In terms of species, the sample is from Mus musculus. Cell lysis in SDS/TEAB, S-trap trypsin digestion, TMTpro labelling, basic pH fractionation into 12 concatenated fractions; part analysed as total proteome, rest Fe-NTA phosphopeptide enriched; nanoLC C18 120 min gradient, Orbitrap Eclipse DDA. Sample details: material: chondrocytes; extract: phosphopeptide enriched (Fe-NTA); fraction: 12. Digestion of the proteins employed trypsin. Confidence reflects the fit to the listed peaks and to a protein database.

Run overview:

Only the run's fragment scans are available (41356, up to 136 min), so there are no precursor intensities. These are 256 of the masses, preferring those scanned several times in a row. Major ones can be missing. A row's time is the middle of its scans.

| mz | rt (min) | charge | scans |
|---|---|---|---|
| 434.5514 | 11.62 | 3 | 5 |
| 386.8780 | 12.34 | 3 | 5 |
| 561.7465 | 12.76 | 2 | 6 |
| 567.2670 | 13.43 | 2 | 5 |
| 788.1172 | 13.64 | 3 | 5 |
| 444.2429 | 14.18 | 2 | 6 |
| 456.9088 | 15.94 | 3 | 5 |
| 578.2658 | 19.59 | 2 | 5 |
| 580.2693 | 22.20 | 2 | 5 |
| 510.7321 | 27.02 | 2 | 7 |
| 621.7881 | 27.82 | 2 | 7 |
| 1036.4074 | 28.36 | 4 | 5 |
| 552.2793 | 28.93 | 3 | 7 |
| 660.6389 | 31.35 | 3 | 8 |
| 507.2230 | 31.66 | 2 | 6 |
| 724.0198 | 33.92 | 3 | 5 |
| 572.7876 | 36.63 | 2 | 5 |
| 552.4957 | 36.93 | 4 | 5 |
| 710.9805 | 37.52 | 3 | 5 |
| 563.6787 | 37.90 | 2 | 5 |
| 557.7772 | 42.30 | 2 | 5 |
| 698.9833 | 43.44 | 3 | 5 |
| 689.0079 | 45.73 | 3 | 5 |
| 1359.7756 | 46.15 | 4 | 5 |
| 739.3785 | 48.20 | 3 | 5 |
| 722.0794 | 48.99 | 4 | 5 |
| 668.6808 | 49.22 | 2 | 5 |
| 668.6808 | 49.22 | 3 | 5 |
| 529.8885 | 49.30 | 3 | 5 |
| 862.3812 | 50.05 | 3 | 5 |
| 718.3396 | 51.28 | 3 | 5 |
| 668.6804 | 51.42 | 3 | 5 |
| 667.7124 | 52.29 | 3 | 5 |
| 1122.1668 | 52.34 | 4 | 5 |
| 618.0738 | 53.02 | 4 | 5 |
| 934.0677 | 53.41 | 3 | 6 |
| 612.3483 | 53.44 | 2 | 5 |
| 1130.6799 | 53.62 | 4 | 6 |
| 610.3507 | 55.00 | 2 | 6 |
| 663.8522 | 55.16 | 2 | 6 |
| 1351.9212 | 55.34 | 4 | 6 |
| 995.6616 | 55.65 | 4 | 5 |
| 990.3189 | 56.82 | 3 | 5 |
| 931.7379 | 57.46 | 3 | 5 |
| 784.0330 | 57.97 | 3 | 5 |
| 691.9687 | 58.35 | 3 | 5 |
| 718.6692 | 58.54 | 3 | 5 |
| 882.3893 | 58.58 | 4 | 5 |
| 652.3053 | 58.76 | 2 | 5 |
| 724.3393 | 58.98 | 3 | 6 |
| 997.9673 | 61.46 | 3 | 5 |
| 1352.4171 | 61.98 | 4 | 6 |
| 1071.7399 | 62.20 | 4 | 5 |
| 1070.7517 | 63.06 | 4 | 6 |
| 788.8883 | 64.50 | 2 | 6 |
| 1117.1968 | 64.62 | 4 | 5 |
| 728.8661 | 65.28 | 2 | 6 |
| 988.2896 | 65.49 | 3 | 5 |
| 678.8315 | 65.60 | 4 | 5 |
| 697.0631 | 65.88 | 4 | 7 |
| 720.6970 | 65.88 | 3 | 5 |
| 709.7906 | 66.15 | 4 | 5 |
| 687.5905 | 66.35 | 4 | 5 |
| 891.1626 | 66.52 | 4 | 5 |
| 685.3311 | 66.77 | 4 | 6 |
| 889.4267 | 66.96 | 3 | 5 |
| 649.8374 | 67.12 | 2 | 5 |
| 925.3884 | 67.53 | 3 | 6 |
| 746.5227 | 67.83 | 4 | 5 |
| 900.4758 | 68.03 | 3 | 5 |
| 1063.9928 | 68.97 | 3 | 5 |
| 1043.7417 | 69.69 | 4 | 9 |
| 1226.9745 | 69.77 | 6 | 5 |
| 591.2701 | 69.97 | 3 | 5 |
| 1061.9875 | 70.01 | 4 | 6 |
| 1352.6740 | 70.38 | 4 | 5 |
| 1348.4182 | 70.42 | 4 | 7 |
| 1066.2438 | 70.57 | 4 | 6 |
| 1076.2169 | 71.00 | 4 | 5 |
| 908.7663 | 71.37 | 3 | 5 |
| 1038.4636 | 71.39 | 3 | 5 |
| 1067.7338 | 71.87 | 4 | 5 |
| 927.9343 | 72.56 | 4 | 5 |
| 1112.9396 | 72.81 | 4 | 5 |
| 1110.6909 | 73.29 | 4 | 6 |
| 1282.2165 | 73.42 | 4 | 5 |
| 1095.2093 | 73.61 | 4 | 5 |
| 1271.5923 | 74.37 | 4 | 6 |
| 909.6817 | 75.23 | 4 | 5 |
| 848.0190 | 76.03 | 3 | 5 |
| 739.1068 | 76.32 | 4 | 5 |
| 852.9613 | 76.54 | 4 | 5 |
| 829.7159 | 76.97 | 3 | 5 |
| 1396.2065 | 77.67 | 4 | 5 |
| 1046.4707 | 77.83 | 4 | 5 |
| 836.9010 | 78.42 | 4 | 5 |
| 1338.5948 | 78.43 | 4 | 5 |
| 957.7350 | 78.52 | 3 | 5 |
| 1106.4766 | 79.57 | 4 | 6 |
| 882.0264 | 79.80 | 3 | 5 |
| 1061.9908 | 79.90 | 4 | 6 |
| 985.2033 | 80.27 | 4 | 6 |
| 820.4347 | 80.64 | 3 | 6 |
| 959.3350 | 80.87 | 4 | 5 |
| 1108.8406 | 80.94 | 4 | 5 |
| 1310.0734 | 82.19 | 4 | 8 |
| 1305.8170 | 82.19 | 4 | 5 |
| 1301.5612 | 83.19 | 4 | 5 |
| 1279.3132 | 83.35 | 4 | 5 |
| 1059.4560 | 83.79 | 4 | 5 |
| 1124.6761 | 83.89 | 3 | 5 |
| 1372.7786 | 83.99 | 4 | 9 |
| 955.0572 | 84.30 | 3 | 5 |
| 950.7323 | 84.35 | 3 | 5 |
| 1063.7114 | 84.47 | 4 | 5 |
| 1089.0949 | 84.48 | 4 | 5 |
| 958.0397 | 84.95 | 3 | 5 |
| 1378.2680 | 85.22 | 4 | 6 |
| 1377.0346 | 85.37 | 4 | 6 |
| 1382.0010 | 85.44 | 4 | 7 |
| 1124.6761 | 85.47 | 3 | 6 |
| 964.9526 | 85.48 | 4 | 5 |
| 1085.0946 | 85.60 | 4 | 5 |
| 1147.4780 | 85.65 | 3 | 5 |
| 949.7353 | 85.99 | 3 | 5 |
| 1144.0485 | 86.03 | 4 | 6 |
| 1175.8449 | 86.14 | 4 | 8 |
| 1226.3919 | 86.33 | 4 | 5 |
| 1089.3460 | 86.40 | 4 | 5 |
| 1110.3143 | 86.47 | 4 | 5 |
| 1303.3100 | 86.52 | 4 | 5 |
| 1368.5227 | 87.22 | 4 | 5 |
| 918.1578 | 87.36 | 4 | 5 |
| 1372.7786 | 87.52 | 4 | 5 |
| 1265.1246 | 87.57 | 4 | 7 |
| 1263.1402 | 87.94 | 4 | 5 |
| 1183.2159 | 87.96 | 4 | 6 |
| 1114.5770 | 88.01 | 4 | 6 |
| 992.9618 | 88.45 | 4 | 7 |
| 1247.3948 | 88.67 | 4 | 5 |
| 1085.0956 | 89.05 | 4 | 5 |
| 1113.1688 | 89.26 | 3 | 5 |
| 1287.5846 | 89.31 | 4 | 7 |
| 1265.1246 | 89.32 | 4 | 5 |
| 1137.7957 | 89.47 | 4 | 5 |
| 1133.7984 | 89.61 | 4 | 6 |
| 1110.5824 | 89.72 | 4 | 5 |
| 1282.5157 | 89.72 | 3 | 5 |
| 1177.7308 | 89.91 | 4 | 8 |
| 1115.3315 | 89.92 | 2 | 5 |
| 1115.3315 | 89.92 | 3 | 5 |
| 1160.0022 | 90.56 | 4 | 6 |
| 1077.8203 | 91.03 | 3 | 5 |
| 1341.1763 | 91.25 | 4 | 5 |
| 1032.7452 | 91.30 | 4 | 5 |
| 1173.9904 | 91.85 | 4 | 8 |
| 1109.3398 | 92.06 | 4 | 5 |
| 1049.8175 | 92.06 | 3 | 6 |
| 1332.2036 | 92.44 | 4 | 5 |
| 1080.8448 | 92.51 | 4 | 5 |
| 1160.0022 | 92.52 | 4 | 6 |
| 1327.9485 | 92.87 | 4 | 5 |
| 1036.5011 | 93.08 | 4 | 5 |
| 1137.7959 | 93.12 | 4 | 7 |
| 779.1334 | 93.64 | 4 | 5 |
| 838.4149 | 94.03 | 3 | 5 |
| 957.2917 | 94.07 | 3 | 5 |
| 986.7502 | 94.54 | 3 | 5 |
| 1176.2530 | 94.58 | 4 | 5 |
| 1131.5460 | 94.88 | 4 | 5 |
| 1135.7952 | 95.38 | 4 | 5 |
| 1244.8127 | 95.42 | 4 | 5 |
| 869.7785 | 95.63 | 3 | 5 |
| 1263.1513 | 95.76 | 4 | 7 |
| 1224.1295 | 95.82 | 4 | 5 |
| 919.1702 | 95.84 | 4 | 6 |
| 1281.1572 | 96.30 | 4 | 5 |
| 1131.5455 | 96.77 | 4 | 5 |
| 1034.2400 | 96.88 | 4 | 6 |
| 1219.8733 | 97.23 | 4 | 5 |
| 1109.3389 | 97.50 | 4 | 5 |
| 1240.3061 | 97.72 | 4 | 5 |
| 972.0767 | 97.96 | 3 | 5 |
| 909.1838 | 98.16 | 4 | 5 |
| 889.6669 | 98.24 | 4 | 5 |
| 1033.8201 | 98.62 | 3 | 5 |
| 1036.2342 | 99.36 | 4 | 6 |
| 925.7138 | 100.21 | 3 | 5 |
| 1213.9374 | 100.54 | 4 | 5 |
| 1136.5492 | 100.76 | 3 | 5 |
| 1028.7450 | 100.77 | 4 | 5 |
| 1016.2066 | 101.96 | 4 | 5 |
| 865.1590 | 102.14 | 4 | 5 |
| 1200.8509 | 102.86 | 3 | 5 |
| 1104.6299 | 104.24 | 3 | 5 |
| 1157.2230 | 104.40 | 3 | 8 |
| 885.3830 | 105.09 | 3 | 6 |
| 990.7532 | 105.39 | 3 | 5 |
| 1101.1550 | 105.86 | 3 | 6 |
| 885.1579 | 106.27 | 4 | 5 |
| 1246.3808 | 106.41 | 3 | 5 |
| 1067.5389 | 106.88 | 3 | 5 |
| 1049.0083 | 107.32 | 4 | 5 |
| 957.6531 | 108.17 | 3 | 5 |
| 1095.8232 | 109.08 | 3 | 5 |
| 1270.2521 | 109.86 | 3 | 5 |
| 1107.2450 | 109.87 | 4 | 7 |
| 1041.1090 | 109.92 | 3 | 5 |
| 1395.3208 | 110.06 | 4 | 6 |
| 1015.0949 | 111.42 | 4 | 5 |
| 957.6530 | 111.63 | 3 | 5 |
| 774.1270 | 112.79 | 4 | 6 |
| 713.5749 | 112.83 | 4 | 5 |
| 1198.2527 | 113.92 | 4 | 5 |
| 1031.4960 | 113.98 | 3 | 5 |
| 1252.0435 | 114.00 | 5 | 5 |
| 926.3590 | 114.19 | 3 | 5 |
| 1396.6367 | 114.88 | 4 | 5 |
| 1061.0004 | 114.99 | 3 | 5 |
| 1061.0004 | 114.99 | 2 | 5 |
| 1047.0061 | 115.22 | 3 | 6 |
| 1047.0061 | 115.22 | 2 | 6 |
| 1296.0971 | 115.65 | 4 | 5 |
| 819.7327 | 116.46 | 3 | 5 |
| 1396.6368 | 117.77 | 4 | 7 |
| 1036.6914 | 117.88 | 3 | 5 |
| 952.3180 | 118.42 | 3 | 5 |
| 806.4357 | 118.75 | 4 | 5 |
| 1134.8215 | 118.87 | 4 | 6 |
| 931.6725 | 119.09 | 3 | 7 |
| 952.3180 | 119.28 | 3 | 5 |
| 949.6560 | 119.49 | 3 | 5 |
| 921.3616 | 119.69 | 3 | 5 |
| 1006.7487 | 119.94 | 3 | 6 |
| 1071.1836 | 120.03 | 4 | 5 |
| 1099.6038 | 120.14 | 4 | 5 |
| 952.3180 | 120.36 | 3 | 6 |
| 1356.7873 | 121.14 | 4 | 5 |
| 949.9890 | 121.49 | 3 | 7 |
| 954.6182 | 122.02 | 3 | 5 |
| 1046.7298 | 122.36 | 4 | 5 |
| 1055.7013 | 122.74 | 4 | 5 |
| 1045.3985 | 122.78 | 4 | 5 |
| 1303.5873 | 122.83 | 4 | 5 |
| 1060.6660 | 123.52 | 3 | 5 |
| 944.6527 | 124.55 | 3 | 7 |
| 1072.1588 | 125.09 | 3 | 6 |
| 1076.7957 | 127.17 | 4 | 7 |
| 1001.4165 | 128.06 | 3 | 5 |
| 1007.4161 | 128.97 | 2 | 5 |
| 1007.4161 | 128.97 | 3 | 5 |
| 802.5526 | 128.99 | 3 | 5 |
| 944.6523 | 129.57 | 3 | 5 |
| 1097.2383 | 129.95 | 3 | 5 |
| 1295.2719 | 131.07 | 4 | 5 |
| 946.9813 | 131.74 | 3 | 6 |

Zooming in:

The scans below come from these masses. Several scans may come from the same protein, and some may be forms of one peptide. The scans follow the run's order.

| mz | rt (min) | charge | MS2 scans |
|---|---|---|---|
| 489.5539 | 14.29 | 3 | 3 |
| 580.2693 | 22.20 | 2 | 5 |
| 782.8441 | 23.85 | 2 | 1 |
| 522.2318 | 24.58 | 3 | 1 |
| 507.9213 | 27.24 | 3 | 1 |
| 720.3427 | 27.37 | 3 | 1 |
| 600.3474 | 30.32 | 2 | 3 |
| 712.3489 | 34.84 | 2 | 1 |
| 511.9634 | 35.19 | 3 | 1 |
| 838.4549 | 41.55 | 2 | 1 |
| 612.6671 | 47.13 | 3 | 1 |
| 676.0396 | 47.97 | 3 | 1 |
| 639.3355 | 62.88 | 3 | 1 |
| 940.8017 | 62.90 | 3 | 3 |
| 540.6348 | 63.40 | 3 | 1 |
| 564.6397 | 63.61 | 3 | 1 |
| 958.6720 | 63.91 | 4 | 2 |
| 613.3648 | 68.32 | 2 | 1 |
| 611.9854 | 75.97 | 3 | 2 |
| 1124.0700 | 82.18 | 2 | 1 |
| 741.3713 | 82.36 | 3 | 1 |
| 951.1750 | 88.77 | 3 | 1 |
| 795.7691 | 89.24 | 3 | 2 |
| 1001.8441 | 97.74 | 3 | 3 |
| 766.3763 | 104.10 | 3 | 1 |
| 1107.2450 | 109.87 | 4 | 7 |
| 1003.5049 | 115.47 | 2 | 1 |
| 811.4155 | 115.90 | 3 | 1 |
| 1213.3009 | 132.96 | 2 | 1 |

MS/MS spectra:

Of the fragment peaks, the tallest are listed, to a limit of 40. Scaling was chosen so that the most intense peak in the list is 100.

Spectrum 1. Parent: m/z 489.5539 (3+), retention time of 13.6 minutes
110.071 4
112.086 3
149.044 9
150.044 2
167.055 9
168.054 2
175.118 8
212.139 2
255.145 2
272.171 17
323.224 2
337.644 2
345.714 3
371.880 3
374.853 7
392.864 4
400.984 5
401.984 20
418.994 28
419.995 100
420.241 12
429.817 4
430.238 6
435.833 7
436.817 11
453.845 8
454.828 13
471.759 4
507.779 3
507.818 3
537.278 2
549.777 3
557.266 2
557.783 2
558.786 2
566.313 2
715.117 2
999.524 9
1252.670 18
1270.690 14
Leading candidate: [TMTpro]-DRRES[Phospho]S[Phospho]PR
ID confidence: 90%
Other contenders: none
Protein: Nuclear speckle splicing regulatory protein 1 (Nsrp1, Q5NCR9)
Ions assigned: 272.171 -> y2; 420.241 -> b1; 175.118 -> y1; 112.086 -> R-NH3 immonium; 255.145 -> y2-NH3

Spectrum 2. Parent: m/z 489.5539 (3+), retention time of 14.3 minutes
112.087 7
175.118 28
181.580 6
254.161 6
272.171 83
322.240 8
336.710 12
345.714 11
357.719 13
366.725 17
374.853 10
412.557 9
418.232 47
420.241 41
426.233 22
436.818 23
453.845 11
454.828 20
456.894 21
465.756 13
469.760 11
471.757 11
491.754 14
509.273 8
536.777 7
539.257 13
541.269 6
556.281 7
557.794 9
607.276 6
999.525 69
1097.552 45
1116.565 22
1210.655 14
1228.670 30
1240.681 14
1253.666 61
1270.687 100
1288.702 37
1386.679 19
Same precursor as scan 1. The peaks in common include that scan's b1, y1 and y2.
Leading candidate: [TMTpro]-DRRES[Phospho]S[Phospho]PR
ID confidence: 99%
Other contenders: none
Protein: Nuclear speckle splicing regulatory protein 1 (Nsrp1, Q5NCR9)
Ions assigned: 272.171 -> y2; 420.241 -> b1; 175.118 -> y1; 456.894 -> parent-H3PO4 3+; 366.725 -> b3 2+; 465.756 -> b5-H3PO4 2+; 357.719 -> b3-H2O 2+; 112.087 -> R-NH3 immonium; 254.161 -> y2-H2O

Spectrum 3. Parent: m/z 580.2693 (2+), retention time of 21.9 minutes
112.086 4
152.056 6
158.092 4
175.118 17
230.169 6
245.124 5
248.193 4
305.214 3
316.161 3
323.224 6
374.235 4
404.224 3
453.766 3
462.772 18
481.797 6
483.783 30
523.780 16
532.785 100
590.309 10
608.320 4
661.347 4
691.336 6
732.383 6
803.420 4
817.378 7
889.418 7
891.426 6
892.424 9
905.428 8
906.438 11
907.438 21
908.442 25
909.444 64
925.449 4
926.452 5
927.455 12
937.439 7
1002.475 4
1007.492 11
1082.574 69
Leading candidate: no reliable match

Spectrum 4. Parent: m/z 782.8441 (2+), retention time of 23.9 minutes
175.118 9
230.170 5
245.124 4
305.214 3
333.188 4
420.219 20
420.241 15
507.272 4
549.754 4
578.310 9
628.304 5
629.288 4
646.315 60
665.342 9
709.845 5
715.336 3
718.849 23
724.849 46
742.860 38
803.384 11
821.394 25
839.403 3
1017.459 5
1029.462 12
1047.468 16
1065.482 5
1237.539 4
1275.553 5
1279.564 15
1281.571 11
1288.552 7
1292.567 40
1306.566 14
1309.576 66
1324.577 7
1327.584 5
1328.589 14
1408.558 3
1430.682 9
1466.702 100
Leading candidate: [TMTpro]-DSASSS[Phospho]PESASR
ID confidence: 90%
Other contenders: [TMTpro]-DSASS[Phospho]SPESASR 10%
Positional isomers that this scan does not fully resolve.
Protein: Transcription cofactor vestigial-like protein 4 (Vgll4, Q80V24)
Ions assigned under the best match: 646.315 -> y6; 821.394 -> b6-H3PO4; 420.219 -> y4; 1047.468 -> y11-H3PO4; 420.241 -> b1; 665.342 -> b4; 578.310 -> b3; 175.118 -> y1; 628.304 -> y6-H2O; 333.188 -> y3; 245.124 -> y2-NH3; 507.272 -> b2; 629.288 -> y6-NH3; 715.336 -> y7-H3PO4; 305.214 -> intact tag

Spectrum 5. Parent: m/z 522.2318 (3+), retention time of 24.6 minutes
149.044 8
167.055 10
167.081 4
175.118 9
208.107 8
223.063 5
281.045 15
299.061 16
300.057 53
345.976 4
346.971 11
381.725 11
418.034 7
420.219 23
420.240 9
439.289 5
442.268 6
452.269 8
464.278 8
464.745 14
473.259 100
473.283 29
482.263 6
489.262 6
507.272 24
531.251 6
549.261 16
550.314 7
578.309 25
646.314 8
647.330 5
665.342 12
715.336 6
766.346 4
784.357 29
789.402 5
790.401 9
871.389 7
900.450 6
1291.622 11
The same neutral mass as scan 4, in a different charge state. Shared peaks include scan 4's b1, b2, b3, b4, y1, y4 and y6.
Leading candidate: [TMTpro]-DSASSS[Phospho]PESASR
ID confidence: 85%
Other contenders: [TMTpro]-DSASS[Phospho]SPESASR 10%
Positional isomers that this scan does not fully resolve.
Protein: Transcription cofactor vestigial-like protein 4 (Vgll4, Q80V24)
Ions assigned under the best match: 578.309 -> b3; 507.272 -> b2; 420.219 -> y4; 549.261 -> y5; 665.342 -> b4; 175.118 -> y1; 420.240 -> b1; 646.314 -> y6; 550.314 -> a3; 715.336 -> y7-H3PO4; 489.262 -> b2-H2O; 531.251 -> y5-H2O; 647.330 -> b4-H2O

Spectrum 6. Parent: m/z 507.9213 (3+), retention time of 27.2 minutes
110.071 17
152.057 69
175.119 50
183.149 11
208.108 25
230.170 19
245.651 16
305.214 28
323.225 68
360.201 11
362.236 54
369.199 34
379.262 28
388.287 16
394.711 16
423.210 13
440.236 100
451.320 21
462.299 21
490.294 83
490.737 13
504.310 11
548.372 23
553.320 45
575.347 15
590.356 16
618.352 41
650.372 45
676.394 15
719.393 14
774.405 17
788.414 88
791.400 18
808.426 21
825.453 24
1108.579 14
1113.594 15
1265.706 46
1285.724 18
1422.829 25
Leading candidate: [TMTpro]-GQQSS[Phospho]PIAGHR
ID confidence: 99%
Other contenders: none
Protein: Structure-specific endonuclease subunit SLX4 (Slx4, Q6P1D7)
Ions assigned: 440.236 -> y4; 490.294 -> b2; 362.236 -> b1; 175.119 -> y1; 553.320 -> y5; 650.372 -> y6; 618.352 -> b3; 369.199 -> y3; 305.214 -> intact tag; 462.299 -> a2; 774.405 -> b5-H3PO4; 110.071 -> H immonium; 590.356 -> a3; 719.393 -> y7-H3PO4; 423.210 -> y4-NH3; 360.201 -> y7-H3PO4 2+

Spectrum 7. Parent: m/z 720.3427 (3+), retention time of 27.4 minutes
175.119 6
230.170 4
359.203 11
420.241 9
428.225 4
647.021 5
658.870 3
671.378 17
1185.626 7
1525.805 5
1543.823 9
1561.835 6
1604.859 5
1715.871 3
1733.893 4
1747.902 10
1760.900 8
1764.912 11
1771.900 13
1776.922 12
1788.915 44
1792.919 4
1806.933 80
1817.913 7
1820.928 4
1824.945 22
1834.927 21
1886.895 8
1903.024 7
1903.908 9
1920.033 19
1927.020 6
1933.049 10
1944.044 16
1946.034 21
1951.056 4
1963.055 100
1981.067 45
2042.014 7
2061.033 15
Leading candidate: [TMTpro]-DAS[Phospho]SGK[TMTpro]ENRS[Phospho]PSR
ID confidence: 45%
Other contenders: [TMTpro]-DASS[Phospho]GK[TMTpro]ENRS[Phospho]PSR 45%
Positional isomers that this scan does not fully resolve.
Protein: Serine/threonine-protein kinase PRP4 homolog (Prp4k, Q61136)
Ions assigned under the best match: 359.203 -> y3; 420.241 -> b1; 1886.895 -> b12-H3PO4; 175.119 -> y1; 428.225 -> y4-H3PO4; 658.870 -> y9-H3PO4 2+

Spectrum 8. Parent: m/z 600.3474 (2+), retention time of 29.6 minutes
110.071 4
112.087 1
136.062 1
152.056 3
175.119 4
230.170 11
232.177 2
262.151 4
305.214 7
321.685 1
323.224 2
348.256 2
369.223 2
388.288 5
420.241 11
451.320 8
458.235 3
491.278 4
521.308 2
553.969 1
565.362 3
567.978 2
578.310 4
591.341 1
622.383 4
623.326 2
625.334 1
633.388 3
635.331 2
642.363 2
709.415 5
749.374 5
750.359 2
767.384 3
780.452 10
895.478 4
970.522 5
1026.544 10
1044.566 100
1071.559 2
Leading candidate: [TMTpro]-SDAGGGK[TMTpro]
ID confidence: 50%
Other contenders: [TMTpro]-DSAGGGK[TMTpro] 30%
The order of two neighbouring residues is in doubt.
Protein: Thyrotroph embryonic factor (Tef, Q9JLC6), if the peptide is right
Ions assigned under the best match: 451.320 -> y1; 305.214 -> intact tag; 749.374 -> b6; 622.383 -> y4; 578.310 -> b3; 565.362 -> y3; 635.331 -> b4; 591.341 -> parent-H2O 2+

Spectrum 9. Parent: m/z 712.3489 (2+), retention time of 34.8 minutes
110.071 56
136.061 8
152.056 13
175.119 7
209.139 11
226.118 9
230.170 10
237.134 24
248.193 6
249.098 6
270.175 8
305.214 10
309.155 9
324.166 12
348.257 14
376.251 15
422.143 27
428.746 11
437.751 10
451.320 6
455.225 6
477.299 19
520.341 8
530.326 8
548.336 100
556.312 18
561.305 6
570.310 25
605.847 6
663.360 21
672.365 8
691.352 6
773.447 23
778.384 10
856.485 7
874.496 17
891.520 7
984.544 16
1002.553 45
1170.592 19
Leading candidate: [TMTpro]-ATAPQTQHVS[Phospho]
ID confidence: 99%
Other contenders: none
Protein: Elongation factor 1-delta (Eef1d, P57776)
Ions assigned: 548.336 -> b3; 110.071 -> H immonium; 1002.553 -> b7; 422.143 -> y3; 570.310 -> b8 2+; 237.134 -> internal HV; 773.447 -> b5; 663.360 -> parent-H3PO4 2+; 477.299 -> b2; 874.496 -> b6; 984.544 -> b7-H2O; 376.251 -> b1; 348.257 -> a1; 324.166 -> y3-H3PO4; 209.139 -> internal HV-CO; 305.214 -> intact tag; 778.384 -> y7-H3PO4; 226.118 -> internal PQ; 530.326 -> b3-H2O; 520.341 -> a3; 856.485 -> b6-H2O; 455.225 -> internal PQTQ; 561.305 -> b8-H2O 2+; 691.352 -> internal PQTQHV

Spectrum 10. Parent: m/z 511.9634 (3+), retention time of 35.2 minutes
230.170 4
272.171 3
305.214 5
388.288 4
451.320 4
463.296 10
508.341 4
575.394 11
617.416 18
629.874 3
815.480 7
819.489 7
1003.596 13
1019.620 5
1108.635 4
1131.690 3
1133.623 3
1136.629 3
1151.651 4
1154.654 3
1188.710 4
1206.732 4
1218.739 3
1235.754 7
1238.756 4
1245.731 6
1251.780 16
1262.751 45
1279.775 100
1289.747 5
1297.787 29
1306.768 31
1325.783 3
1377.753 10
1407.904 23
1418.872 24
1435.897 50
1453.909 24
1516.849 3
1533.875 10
Leading candidate: [TMTpro]-RRES[Phospho]LGK[TMTpro]
ID confidence: 90%
Other contenders: none
Protein: GTP-binding protein RAD (Rrad, O88667)
Ions assigned: 617.416 -> b2; 1533.875 -> parent; 815.480 -> b4-H3PO4; 819.489 -> y5-H3PO4; 305.214 -> intact tag; 508.341 -> y2; 451.320 -> y1

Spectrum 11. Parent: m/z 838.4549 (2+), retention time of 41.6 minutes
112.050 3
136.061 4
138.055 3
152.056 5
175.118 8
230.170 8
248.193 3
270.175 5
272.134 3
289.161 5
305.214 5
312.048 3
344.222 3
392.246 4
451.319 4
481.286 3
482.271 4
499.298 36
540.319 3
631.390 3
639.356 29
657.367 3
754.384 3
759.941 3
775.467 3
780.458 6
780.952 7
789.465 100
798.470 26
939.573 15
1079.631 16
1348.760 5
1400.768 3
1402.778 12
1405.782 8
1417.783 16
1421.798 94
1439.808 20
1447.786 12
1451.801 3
Leading candidate: [TMTpro]-SK[TMTpro]DAS[Phospho]PINR
ID confidence: 99%
Other contenders: none
Protein: Serine/threonine-protein kinase PRP4 homolog (Prp4k, Q61136)
Ions assigned: 789.465 -> parent-H3PO4 2+; 499.298 -> y4; 639.356 -> y6-H3PO4; 1079.631 -> b5-H3PO4; 939.573 -> b3; 175.118 -> y1; 289.161 -> y2; 305.214 -> intact tag; 482.271 -> y4-NH3; 392.246 -> b1; 540.319 -> b5-H3PO4 2+; 272.134 -> y2-NH3; 481.286 -> y4-H2O; 754.384 -> y7-H3PO4

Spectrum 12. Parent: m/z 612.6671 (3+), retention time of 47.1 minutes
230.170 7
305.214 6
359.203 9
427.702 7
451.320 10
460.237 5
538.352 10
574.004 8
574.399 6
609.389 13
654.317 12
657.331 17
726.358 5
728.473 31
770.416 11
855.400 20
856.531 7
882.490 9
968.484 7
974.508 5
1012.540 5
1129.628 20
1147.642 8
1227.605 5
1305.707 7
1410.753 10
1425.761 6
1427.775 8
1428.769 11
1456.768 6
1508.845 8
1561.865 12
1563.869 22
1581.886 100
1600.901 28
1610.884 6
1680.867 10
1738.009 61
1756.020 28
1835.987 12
Leading candidate: [TMTpro]-IRAT[Phospho]QTGDASK[TMTpro]
ID confidence: 80%
Other contenders: [TMTpro]-IRATQT[Phospho]GDASK[TMTpro] 15%
Positional isomers that this scan does not fully resolve.
Protein: Filamin-B (Flnb, Q80X90)
Ions assigned under the best match: 728.473 -> b4-H3PO4; 1129.628 -> b8-H3PO4; 609.389 -> y3; 1835.987 -> parent; 451.320 -> y1; 538.352 -> y2; 882.490 -> y6; 856.531 -> b5-H3PO4; 305.214 -> intact tag; 574.399 -> b2; 1227.605 -> b8

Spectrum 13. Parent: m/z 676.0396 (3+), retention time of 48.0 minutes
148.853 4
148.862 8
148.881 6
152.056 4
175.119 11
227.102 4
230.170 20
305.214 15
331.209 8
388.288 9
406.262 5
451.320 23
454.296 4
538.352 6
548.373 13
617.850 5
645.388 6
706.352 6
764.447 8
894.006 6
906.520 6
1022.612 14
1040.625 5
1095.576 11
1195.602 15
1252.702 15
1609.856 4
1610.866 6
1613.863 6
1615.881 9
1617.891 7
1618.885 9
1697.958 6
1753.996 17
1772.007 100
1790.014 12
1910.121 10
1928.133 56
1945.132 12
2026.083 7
Leading candidate: [TMTpro]-TK[TMTpro]S[Phospho]DTEPQK[TMTpro]
ID confidence: 80%
Other contenders: none
Protein: EH domain-binding protein 1 (Ehbp1, Q69ZW3), if the peptide is right
Ions assigned: 451.320 -> y1; 305.214 -> intact tag; 1252.702 -> b6-H3PO4; 1022.612 -> b4-H3PO4; 906.520 -> y5; 406.262 -> b1; 454.296 -> b3-H3PO4 2+

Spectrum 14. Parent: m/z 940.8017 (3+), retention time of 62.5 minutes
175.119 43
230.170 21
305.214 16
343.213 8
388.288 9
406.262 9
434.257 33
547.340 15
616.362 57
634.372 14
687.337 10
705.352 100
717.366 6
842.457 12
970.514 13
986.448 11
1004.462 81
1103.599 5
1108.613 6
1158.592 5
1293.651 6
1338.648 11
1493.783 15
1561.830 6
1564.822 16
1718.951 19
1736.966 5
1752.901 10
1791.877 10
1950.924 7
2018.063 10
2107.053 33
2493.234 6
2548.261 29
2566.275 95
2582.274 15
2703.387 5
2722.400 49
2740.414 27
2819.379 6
Leading candidate: [TMTpro]-ELS[Phospho]PEQSTAGK[TMTpro]PSDGSSALDR
ID confidence: 98%
Other contenders: none
Protein: Guanine nucleotide-binding protein-like 3 (Gnl3, Q8CI11)
Ions assigned: 705.352 -> y7; 1004.462 -> y10; 616.362 -> b3-H3PO4; 175.119 -> y1; 2107.053 -> y18; 434.257 -> b1; 1718.951 -> b11-H3PO4; 305.214 -> intact tag; 1564.822 -> y13; 1493.783 -> y12; 547.340 -> b2; 970.514 -> b6-H3PO4; 842.457 -> b5-H3PO4; 986.448 -> y10-H2O; 1752.901 -> y15; 2018.063 -> b14-H3PO4; 687.337 -> y7-H2O; 406.262 -> a1; 1158.592 -> b8-H3PO4

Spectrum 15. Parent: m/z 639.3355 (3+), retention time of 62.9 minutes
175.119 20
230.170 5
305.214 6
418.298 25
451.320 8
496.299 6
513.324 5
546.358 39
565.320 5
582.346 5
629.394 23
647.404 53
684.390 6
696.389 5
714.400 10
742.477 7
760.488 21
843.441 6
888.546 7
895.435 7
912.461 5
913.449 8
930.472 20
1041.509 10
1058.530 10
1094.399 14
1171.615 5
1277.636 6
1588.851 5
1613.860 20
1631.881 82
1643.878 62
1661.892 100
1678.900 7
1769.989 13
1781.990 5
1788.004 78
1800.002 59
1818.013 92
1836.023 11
Leading candidate: [TMTpro]-LQTLQSENSS[Phospho]LRR
ID confidence: 70%
Other contenders: [TMTpro]-LQTLQSENS[Phospho]SLRR 20%; [TMTpro]-LQTLQS[Phospho]ENSSLRR 10%
Positional isomers that this scan does not fully resolve.
Protein: ARF GTPase-activating protein GIT2 (Git2, Q9JLQ2)
Ions assigned under the best match: 647.404 -> b3; 546.358 -> b2; 418.298 -> b1; 629.394 -> b3-H2O; 760.488 -> b4; 930.472 -> y8-H3PO4; 175.119 -> y1; 1058.530 -> y9-H3PO4; 714.400 -> y6-H3PO4; 742.477 -> b4-H2O; 888.546 -> b5; 305.214 -> intact tag; 843.441 -> y7-H3PO4; 1171.615 -> y10-H3PO4; 513.324 -> y4-H3PO4

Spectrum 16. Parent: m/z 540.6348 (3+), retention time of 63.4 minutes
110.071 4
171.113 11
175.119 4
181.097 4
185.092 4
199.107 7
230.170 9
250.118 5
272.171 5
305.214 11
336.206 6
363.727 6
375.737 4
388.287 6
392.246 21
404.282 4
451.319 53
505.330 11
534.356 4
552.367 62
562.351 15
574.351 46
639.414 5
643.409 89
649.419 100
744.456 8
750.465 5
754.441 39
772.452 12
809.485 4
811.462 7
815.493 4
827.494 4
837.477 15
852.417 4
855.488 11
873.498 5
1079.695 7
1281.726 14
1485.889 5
Leading candidate: [TMTpro]-SLS[Phospho]PTTPTK[TMTpro]
ID confidence: 99%
Other contenders: none
Protein: Structure-specific endonuclease subunit SLX4 (Slx4, Q6P1D7)
Ions assigned: 649.419 -> y3; 552.367 -> y2; 451.319 -> y1; 574.351 -> b3-H3PO4; 392.246 -> b1; 772.452 -> b5-H3PO4; 171.113 -> internal PT-CO; 505.330 -> b2; 305.214 -> intact tag; 199.107 -> internal PT; 750.465 -> y4; 873.498 -> b6-H3PO4; 181.097 -> internal PT-H2O; 852.417 -> b5-H2O; 375.737 -> y4 2+; 534.356 -> y2-H2O

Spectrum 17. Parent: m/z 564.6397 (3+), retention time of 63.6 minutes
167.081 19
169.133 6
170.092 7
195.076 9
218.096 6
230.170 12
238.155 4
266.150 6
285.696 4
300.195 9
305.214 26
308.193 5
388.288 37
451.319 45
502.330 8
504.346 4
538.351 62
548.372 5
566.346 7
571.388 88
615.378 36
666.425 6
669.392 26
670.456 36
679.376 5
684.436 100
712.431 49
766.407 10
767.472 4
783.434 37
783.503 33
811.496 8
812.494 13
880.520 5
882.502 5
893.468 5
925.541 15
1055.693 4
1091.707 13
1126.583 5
Leading candidate: [Acetyl]-AK[TMTpro]S[Phospho]PVNMSK[TMTpro]
ID confidence: 99%
Other contenders: none
Protein: Zinc finger protein 948 (Zfp948, Q6DFU8)
Ions assigned: 538.351 -> y2; 712.431 -> b4-H3PO4; 451.319 -> y1; 783.434 -> y4; 615.378 -> b3-H3PO4; 669.392 -> y3; 305.214 -> intact tag; 925.541 -> b6-H3PO4; 766.407 -> y4-NH3; 811.496 -> b5-H3PO4; 882.502 -> y5; 308.193 -> b3-H3PO4 2+

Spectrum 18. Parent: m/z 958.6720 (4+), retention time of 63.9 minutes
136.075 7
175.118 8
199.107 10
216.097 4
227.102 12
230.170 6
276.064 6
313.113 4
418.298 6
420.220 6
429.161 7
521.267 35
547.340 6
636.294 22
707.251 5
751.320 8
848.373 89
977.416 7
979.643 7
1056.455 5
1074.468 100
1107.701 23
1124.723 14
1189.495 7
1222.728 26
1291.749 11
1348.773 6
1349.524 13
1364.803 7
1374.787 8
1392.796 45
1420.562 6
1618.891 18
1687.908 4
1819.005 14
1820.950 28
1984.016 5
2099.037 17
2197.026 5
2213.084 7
Leading candidate: [TMTpro]-LEK[TMTpro]QN[Deamidated]S[Phospho]TPESDYDNTAC[Carbamidomethyl]DPEPDDTGSTR
ID confidence: 90%
Other contenders: none
Protein: ARF GTPase-activating protein GIT2 (Git2, Q9JLQ2)
Ions assigned: 1074.468 -> y10; 848.373 -> y8; 1392.796 -> b7-H3PO4; 521.267 -> y5; 1820.950 -> b11-H3PO4; 1222.728 -> b5; 1107.701 -> b4; 636.294 -> y6; 1618.891 -> b9-H3PO4; 2099.037 -> b13-H3PO4; 1349.524 -> y12; 227.102 -> internal PE; 1291.749 -> b6-H3PO4; 199.107 -> internal TP; 175.118 -> y1; 751.320 -> y7; 429.161 -> internal PESD; 1189.495 -> y11; 136.075 -> Y immonium; 2213.084 -> b14-H3PO4; 979.643 -> b3; 977.416 -> y9; 547.340 -> b2; 1420.562 -> y13; 420.220 -> y4; 276.064 -> internal C[Carbamidomethyl]D; 418.298 -> b1; 2197.026 -> b13; 1056.455 -> y10-H2O; 1984.016 -> b12-H3PO4; 707.251 -> internal PESDYD; 216.097 -> internal NT

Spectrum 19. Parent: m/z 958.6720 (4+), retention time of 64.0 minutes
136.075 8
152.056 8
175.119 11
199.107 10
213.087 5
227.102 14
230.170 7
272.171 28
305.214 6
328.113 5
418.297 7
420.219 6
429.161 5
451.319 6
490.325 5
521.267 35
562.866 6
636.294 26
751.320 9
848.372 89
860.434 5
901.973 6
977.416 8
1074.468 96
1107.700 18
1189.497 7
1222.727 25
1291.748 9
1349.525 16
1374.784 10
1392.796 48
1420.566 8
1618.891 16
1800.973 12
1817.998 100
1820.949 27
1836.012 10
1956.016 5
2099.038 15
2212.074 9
The same precursor as scan 18 and at about the same time. Recurring here: that scan's y6, y7, y8, y9, y10, y11, y12 and y13.
Leading candidate: [TMTpro]-LEK[TMTpro]QN[Deamidated]S[Phospho]TPESDYDNTAC[Carbamidomethyl]DPEPDDTGSTR
ID confidence: 90%
Other contenders: none
Protein: ARF GTPase-activating protein GIT2 (Git2, Q9JLQ2)
Ions assigned: 1074.468 -> y10; 848.372 -> y8; 1392.796 -> b7-H3PO4; 521.267 -> y5; 1820.949 -> b11-H3PO4; 636.294 -> y6; 1222.727 -> b5; 1107.700 -> b4; 1349.525 -> y12; 1618.891 -> b9-H3PO4; 2099.038 -> b13-H3PO4; 227.102 -> internal PE; 175.119 -> y1; 199.107 -> internal TP; 1291.748 -> b6-H3PO4; 751.320 -> y7; 136.075 -> Y immonium; 1420.566 -> y13; 977.416 -> y9; 418.297 -> b1; 1189.497 -> y11; 305.214 -> intact tag; 420.219 -> y4; 490.325 -> b3 2+; 213.087 -> internal DP; 429.161 -> internal PESD; 328.113 -> internal PDD

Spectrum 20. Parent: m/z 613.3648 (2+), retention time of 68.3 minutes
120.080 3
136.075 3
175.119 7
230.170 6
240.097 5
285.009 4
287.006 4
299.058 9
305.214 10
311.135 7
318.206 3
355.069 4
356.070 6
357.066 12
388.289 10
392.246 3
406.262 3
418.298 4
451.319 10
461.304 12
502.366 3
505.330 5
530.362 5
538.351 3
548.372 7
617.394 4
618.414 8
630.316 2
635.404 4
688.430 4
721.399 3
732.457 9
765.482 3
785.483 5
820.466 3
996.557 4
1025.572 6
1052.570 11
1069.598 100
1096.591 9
Leading candidate: [TMTpro]-TVLFTNAR
ID confidence: 60%
Other contenders: [TMTpro]-TVIFTQGR 10%
The evidence is split between these peptides.
Ions assigned under the best match: 305.214 -> intact tag; 618.414 -> b3; 175.119 -> y1; 505.330 -> b2; 765.482 -> b4; 406.262 -> b1; 120.080 -> F immonium; 820.466 -> y7; 721.399 -> y6

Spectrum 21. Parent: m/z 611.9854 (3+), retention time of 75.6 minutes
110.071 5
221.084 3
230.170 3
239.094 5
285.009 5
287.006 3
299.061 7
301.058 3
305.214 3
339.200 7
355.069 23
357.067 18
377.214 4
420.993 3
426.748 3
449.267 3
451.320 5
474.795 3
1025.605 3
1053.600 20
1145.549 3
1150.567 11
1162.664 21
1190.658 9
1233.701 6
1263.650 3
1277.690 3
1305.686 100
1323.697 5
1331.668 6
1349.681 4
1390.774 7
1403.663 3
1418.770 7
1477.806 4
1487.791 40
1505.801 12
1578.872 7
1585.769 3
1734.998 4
Leading candidate: [TMTpro]-SK[TMTpro]S[Phospho]C[Carbamidomethyl]HDLSVL
ID confidence: 55%
Other contenders: [TMTpro]-S[Phospho]K[TMTpro]SC[Carbamidomethyl]HDLSVL 45%
Positional isomers that this scan does not fully resolve.
Protein: GTP-binding protein RAD (Rrad, O88667) (or a close relative)
Ions assigned under the best match: 1305.686 -> b6-H3PO4; 1053.600 -> b4-H3PO4; 1505.801 -> b8-H3PO4; 1190.658 -> b5-H3PO4; 1418.770 -> b7-H3PO4; 110.071 -> H immonium; 1585.769 -> b8-H2O; 1403.663 -> b6; 305.214 -> intact tag

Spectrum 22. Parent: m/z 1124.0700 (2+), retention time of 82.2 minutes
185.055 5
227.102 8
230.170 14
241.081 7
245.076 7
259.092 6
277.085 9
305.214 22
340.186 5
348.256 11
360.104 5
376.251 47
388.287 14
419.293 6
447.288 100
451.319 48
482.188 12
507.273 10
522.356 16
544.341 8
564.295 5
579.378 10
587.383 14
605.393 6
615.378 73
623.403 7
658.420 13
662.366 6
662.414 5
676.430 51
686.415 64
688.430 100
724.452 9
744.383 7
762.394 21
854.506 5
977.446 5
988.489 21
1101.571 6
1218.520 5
Leading candidate: unassigned

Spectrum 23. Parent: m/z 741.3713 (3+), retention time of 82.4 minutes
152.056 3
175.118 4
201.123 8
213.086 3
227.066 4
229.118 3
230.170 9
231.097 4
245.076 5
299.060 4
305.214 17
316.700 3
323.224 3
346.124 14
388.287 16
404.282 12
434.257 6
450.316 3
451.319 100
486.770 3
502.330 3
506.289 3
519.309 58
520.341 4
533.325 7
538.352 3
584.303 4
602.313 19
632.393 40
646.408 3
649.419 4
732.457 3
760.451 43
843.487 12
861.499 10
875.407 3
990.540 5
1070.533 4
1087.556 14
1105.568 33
Leading candidate: [TMTpro]-VDIQTEDLEDGTC[Trioxidation]K[TMTpro]
ID confidence: 90%
Other contenders: none
Protein: Filamin-B (Flnb, Q80X90)
Ions assigned: 451.319 -> y1; 519.309 -> b2; 760.451 -> b4; 632.393 -> b3; 1105.568 -> b7; 602.313 -> y2; 305.214 -> intact tag; 1087.556 -> b7-H2O; 346.124 -> internal TED; 843.487 -> b5-H2O; 404.282 -> b1; 861.499 -> b5; 201.123 -> internal DI-CO; 990.540 -> b6; 245.076 -> internal ED; 231.097 -> internal TE; 584.303 -> y2-H2O; 227.066 -> internal ED-H2O; 875.407 -> y5; 213.086 -> internal TE-H2O; 732.457 -> a4; 229.118 -> internal DI

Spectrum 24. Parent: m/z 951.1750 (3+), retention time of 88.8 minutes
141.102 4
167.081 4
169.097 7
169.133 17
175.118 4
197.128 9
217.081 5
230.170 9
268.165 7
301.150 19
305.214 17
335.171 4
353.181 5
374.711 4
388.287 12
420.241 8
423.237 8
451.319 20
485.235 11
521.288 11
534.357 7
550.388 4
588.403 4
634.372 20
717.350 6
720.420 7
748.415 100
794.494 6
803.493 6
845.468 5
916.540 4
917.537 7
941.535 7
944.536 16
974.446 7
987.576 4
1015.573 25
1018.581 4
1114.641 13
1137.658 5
Leading candidate: [TMTpro]-DTLNPVAVPVSS[Phospho]PTATK[TMTpro]PSPAN
ID confidence: 60%
Other contenders: [TMTpro]-DTLNPVAVPVS[Phospho]SPTATK[TMTpro]PSPAN 15%; [TMTpro]-DTLNPVAVPVSSPT[Phospho]ATK[TMTpro]PSPAN 10%; [TMTpro]-DTLNPVAVPVSSPTAT[Phospho]K[TMTpro]PSPAN 5%
Positional isomers that this scan does not fully resolve.
Protein: La-related protein 4 (Larp4, Q8BWW4)
Ions assigned under the best match: 748.415 -> b4; 1015.573 -> b7; 634.372 -> b3; 301.150 -> y3; 169.133 -> internal PV-CO; 305.214 -> intact tag; 944.536 -> b6; 1114.641 -> b8; 521.288 -> b2; 485.235 -> y5; 197.128 -> internal PV; 420.241 -> b1; 534.357 -> internal TK[TMTpro]; 268.165 -> internal PVA; 917.537 -> y6; 169.097 -> internal PA; 720.420 -> a4; 803.493 -> internal PTATK[TMTpro]; 353.181 -> internal PSPA; 845.468 -> b5; 916.540 -> a6; 141.102 -> internal PA-CO; 1018.581 -> y7; 987.576 -> a7

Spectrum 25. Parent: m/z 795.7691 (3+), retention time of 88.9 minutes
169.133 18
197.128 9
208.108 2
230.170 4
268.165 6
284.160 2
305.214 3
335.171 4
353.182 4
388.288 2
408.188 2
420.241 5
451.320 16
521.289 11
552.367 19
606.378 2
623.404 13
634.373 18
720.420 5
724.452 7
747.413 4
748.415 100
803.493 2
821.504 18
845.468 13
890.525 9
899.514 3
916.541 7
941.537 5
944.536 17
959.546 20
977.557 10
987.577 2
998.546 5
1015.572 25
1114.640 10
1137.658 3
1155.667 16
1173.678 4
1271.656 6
Leading candidate: [TMTpro]-DTLNPVAVPVSS[Phospho]PTATK[TMTpro]
ID confidence: 95%
Other contenders: [TMTpro]-DTLNPVAVPVS[Phospho]SPTATK[TMTpro] 5%
Positional isomers that this scan does not fully resolve.
Protein: La-related protein 4 (Larp4, Q8BWW4)
Ions assigned under the best match: 748.415 -> b4; 1015.572 -> b7; 552.367 -> y2; 821.504 -> y5; 634.373 -> b3; 169.133 -> internal PV-CO; 944.536 -> b6; 451.320 -> y1; 845.468 -> b5; 623.404 -> y3; 521.289 -> b2; 1114.640 -> b8; 977.557 -> y7-H3PO4; 197.128 -> internal PV; 890.525 -> y6-H3PO4; 916.541 -> a6; 724.452 -> y4; 268.165 -> internal PVA; 1271.656 -> y9; 420.241 -> b1; 998.546 -> b7-NH3; 720.420 -> a4; 1173.678 -> y9-H3PO4; 305.214 -> intact tag; 284.160 -> internal PVS; 606.378 -> a3; 803.493 -> y5-H2O; 987.577 -> a7

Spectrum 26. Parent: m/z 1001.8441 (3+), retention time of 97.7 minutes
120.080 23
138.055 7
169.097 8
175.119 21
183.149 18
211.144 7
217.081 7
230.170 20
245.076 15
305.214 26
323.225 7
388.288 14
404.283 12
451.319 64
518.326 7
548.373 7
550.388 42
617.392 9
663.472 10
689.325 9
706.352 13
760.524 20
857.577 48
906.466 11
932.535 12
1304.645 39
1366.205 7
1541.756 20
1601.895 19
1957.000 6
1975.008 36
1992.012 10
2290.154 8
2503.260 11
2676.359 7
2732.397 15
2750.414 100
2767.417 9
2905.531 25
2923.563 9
Leading candidate: [TMTpro]-VNVTVDYIRPAS[Phospho]PATETVPAFSER
ID confidence: 90%
Other contenders: none
Protein: Staphylococcal nuclease domain-containing protein 1 (Snd1, Q78PY7)
Ions assigned: 1304.645 -> y12; 305.214 -> intact tag; 120.080 -> F immonium; 175.119 -> y1; 1541.756 -> y15-H3PO4; 1601.895 -> b12-H3PO4; 706.352 -> y6; 404.283 -> b1; 932.535 -> b6; 906.466 -> y8; 617.392 -> b3; 689.325 -> y6-NH3; 518.326 -> b2; 1366.205 -> b23-H3PO4 2+

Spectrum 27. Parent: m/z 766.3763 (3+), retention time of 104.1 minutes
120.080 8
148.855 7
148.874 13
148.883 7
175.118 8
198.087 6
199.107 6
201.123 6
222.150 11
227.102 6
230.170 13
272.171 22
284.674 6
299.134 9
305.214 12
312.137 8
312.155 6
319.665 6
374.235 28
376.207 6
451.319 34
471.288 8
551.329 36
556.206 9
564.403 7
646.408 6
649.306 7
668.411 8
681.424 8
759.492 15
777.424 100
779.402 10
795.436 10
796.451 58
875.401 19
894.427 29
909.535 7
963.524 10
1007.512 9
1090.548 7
Leading candidate: [TMTpro]-S[Phospho]PPIDLTQSVPEPLS[Phospho]PR
ID confidence: 99%
Other contenders: none
Protein: Structure-specific endonuclease subunit SLX4 (Slx4, Q6P1D7)
Ions assigned: 777.424 -> y7-H3PO4; 796.451 -> b5-H3PO4; 551.329 -> y5-H3PO4; 894.427 -> b5; 272.171 -> y2; 875.401 -> y7; 305.214 -> intact tag; 779.402 -> b4; 963.524 -> y9-H3PO4; 1007.512 -> b6; 175.118 -> y1; 681.424 -> b4-H3PO4; 471.288 -> b2-H3PO4; 1090.548 -> b7-H2O; 649.306 -> y5; 909.535 -> b6-H3PO4; 227.102 -> internal PE; 199.107 -> internal PE-CO

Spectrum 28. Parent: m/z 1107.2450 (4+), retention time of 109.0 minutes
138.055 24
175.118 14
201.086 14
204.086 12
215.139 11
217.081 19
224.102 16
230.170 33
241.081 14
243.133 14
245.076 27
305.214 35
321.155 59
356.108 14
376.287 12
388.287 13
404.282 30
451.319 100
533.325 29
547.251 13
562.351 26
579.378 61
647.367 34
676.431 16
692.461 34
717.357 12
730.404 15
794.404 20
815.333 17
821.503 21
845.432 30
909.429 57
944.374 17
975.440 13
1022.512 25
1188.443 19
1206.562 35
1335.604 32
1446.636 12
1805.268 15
Leading candidate: [TMTpro]-VENM[Oxidation]DIS[Phospho]DEEDGGALPPGS[Phospho]PEGLEEDEAELELQK[TMTpro]
ID confidence: 90%
Other contenders: none
Protein: U4/U6.U5 tri-snRNP-associated protein 1 (Sart1, Q9Z315)
Ions assigned: 451.319 -> y1; 579.378 -> y2; 909.429 -> b5; 1206.562 -> b8-H3PO4; 305.214 -> intact tag; 647.367 -> b3; 692.461 -> y3; 1335.604 -> b9-H3PO4; 404.282 -> b1; 845.432 -> b5-CH4SO; 533.325 -> b2; 245.076 -> internal DE; 562.351 -> y2-NH3; 1022.512 -> b6; 821.503 -> y4; 794.404 -> b4; 217.081 -> internal DE-CO; 730.404 -> b4-CH4SO; 201.086 -> internal EA; 243.133 -> internal LE; 376.287 -> a1; 215.139 -> internal LE-CO

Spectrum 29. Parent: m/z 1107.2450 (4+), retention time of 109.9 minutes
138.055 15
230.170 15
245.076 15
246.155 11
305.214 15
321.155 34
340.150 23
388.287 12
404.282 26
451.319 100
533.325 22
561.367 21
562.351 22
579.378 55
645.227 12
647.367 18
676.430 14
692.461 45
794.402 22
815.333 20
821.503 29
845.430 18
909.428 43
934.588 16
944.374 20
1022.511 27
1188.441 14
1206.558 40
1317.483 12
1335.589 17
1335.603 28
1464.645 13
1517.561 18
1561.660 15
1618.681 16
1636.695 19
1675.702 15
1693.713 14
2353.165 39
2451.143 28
Same precursor as scan 28. Shared peaks include that scan's b3, b4, b5, b6, y1, y2, y3 and y4.
Leading candidate: [TMTpro]-VENM[Oxidation]DIS[Phospho]DEEDGGALPPGS[Phospho]PEGLEEDEAELELQK[TMTpro]
ID confidence: 99%
Other contenders: none
Protein: U4/U6.U5 tri-snRNP-associated protein 1 (Sart1, Q9Z315)
Ions assigned: 451.319 -> y1; 579.378 -> y2; 692.461 -> y3; 909.428 -> b5; 1206.558 -> b8-H3PO4; 2353.165 -> y19-H3PO4; 821.503 -> y4; 1335.603 -> b9-H3PO4; 2451.143 -> y19; 1022.511 -> b6; 404.282 -> b1; 562.351 -> y2-NH3; 794.402 -> b4; 533.325 -> b2; 561.367 -> y2-H2O; 1636.695 -> b12-H3PO4; 845.430 -> b5-CH4SO; 647.367 -> b3; 934.588 -> y5; 305.214 -> intact tag; 245.076 -> internal DE; 1693.713 -> b13-H3PO4; 1464.645 -> b10-H3PO4; 645.227 -> internal PPGS[Phospho]PE

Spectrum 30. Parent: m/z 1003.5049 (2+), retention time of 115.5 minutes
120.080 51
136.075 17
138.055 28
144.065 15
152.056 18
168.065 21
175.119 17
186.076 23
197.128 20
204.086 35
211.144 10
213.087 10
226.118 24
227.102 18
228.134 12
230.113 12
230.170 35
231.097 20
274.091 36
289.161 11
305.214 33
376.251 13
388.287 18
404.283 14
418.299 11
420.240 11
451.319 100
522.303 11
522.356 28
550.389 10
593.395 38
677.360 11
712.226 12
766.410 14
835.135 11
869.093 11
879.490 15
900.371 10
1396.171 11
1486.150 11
Leading candidate: unknown

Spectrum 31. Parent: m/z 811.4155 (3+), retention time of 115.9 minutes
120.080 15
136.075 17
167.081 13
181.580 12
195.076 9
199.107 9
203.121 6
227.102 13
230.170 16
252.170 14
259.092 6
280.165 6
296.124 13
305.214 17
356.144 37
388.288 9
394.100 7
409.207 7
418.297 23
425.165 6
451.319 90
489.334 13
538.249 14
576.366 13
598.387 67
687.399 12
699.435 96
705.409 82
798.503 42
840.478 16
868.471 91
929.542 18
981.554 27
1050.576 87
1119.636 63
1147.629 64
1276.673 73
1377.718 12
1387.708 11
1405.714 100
Leading candidate: [TMTpro]-LASEYLS[Phospho]PEEMVTFK[TMTpro]
ID confidence: 99%
Other contenders: none
Protein: U4/U6.U5 tri-snRNP-associated protein 1 (Sart1, Q9Z315)
Ions assigned: 1405.714 -> b10-H3PO4; 699.435 -> y3; 868.471 -> b5; 451.319 -> y1; 1050.576 -> b7-H3PO4; 705.409 -> b4; 1276.673 -> b9-H3PO4; 598.387 -> y2; 1147.629 -> b8-H3PO4; 798.503 -> y4; 356.144 -> internal PEE; 981.554 -> b6; 418.297 -> b1; 929.542 -> y5; 305.214 -> intact tag; 136.075 -> Y immonium; 840.478 -> a5; 120.080 -> F immonium; 227.102 -> internal PE; 489.334 -> b2; 576.366 -> b3; 687.399 -> b4-H2O; 199.107 -> internal PE-CO; 394.100 -> internal S[Phospho]PE; 259.092 -> internal EE

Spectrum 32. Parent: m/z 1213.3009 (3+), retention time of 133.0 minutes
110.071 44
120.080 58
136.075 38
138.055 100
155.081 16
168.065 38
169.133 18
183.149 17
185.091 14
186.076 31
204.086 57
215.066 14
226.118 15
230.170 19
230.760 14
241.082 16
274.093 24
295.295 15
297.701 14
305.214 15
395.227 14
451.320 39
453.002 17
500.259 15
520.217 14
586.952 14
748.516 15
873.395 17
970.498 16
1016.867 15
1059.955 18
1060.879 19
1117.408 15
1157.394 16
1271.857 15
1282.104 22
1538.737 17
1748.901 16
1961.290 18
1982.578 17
Leading candidate: unassigned

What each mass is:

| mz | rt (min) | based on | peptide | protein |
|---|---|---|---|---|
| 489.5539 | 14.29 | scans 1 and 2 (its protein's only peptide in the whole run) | [TMTpro]-DRRES[Phospho]S[Phospho]PR | Nsrp1 (rests on one peptide) |
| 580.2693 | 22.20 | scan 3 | unknown | - |
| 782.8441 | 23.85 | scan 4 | [TMTpro]-DSASSS[Phospho]PESASR (site uncertain) | Vgll4 |
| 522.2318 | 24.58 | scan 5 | [TMTpro]-DSASSS[Phospho]PESASR (site uncertain) | Vgll4 |
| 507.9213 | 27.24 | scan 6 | [TMTpro]-GQQSS[Phospho]PIAGHR | Slx4 |
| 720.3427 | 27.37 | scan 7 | [TMTpro]-DAS[Phospho]SGK[TMTpro]ENRS[Phospho]PSR (site uncertain) | Prp4k |
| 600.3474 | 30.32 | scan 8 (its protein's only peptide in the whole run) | [TMTpro]-SDAGGGK[TMTpro] (uncertain) | Tef, if the peptide is right (rests on one peptide) |
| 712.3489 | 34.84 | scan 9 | [TMTpro]-ATAPQTQHVS[Phospho] | Eef1d |
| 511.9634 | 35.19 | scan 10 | [TMTpro]-RRES[Phospho]LGK[TMTpro] | Rrad |
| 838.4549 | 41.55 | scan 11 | [TMTpro]-SK[TMTpro]DAS[Phospho]PINR | Prp4k |
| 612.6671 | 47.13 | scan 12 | [TMTpro]-IRAT[Phospho]QTGDASK[TMTpro] (site uncertain) | Flnb |
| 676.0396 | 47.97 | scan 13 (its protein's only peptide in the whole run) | [TMTpro]-TK[TMTpro]S[Phospho]DTEPQK[TMTpro] (uncertain) | Ehbp1, if the peptide is right (rests on one peptide) |
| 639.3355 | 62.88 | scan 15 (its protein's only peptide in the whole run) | [TMTpro]-LQTLQSENSS[Phospho]LRR (site uncertain) | Git2 (rests on one peptide) |
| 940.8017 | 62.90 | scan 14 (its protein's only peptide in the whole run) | [TMTpro]-ELS[Phospho]PEQSTAGK[TMTpro]PSDGSSALDR | Gnl3 (rests on one peptide) |
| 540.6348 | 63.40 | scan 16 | [TMTpro]-SLS[Phospho]PTTPTK[TMTpro] | Slx4 |
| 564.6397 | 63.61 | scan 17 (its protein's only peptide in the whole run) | [Acetyl]-AK[TMTpro]S[Phospho]PVNMSK[TMTpro] | Zfp948 (rests on one peptide) |
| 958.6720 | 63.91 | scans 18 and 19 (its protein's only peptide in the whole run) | [TMTpro]-LEK[TMTpro]QN[Deamidated]S[Phospho]TPESDYDNTAC[Carbamidomethyl]DPEPDDTGSTR | Git2 (rests on one peptide) |
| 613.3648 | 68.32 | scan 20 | [TMTpro]-TVLFTNAR (uncertain) | - |
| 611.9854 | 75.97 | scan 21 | [TMTpro]-SK[TMTpro]S[Phospho]C[Carbamidomethyl]HDLSVL (site uncertain) | Rrad (or a close relative) |
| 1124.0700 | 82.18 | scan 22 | unknown | - |
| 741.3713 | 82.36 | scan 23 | [TMTpro]-VDIQTEDLEDGTC[Trioxidation]K[TMTpro] | Flnb |
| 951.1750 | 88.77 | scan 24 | [TMTpro]-DTLNPVAVPVSS[Phospho]PTATK[TMTpro]PSPAN (site uncertain) | Larp4 |
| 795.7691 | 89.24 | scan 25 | [TMTpro]-DTLNPVAVPVSS[Phospho]PTATK[TMTpro] (site uncertain) | Larp4 |
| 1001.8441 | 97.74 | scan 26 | [TMTpro]-VNVTVDYIRPAS[Phospho]PATETVPAFSER | Snd1 |
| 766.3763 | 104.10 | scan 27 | [TMTpro]-S[Phospho]PPIDLTQSVPEPLS[Phospho]PR | Slx4 |
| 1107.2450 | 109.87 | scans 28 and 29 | [TMTpro]-VENM[Oxidation]DIS[Phospho]DEEDGGALPPGS[Phospho]PEGLEEDEAELELQK[TMTpro] | Sart1 |
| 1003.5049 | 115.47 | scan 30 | unknown | - |
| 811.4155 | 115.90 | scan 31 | [TMTpro]-LASEYLS[Phospho]PEEMVTFK[TMTpro] | Sart1 |
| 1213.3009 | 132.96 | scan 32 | unknown | - |

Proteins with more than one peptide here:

- Scans 6, 16 and 27: 3 peptides of Structure-specific endonuclease subunit SLX4 (Slx4, Q6P1D7). These scans cover residues 878-886, 905-915 and 926-942 of its 1565 residues.
- Scans 7 and 11: 2 peptides of Serine/threonine-protein kinase PRP4 homolog (Prp4k, Q61136). These scans cover residues 332-344 and 427-435 of its 1007 residues.
- Scans 10 and 21: 2 peptides of GTP-binding protein RAD (Rrad, O88667). These scans cover residues 270-276 and 299-308 of its 308 residues. 1 of the peptides could also come from a close relative.
- Scans 12 and 23: 2 peptides of Filamin-B (Flnb, Q80X90). These scans cover residues 1606-1616 and 2045-2058 of its 2602 residues.
- Scans 15, 18 and 19: 2 peptides of ARF GTPase-activating protein GIT2 (Git2, Q9JLQ2). These scans cover residues 414-426 and 530-557 of its 708 residues.
- Scans 24 and 25: 2 peptides of La-related protein 4 (Larp4, Q8BWW4). These scans cover residues 568-589 of its 719 residues.
- Scans 28, 29 and 31: 2 peptides of U4/U6.U5 tri-snRNP-associated protein 1 (Sart1, Q9Z315). These scans cover residues 386-400 and 474-507 of its 806 residues.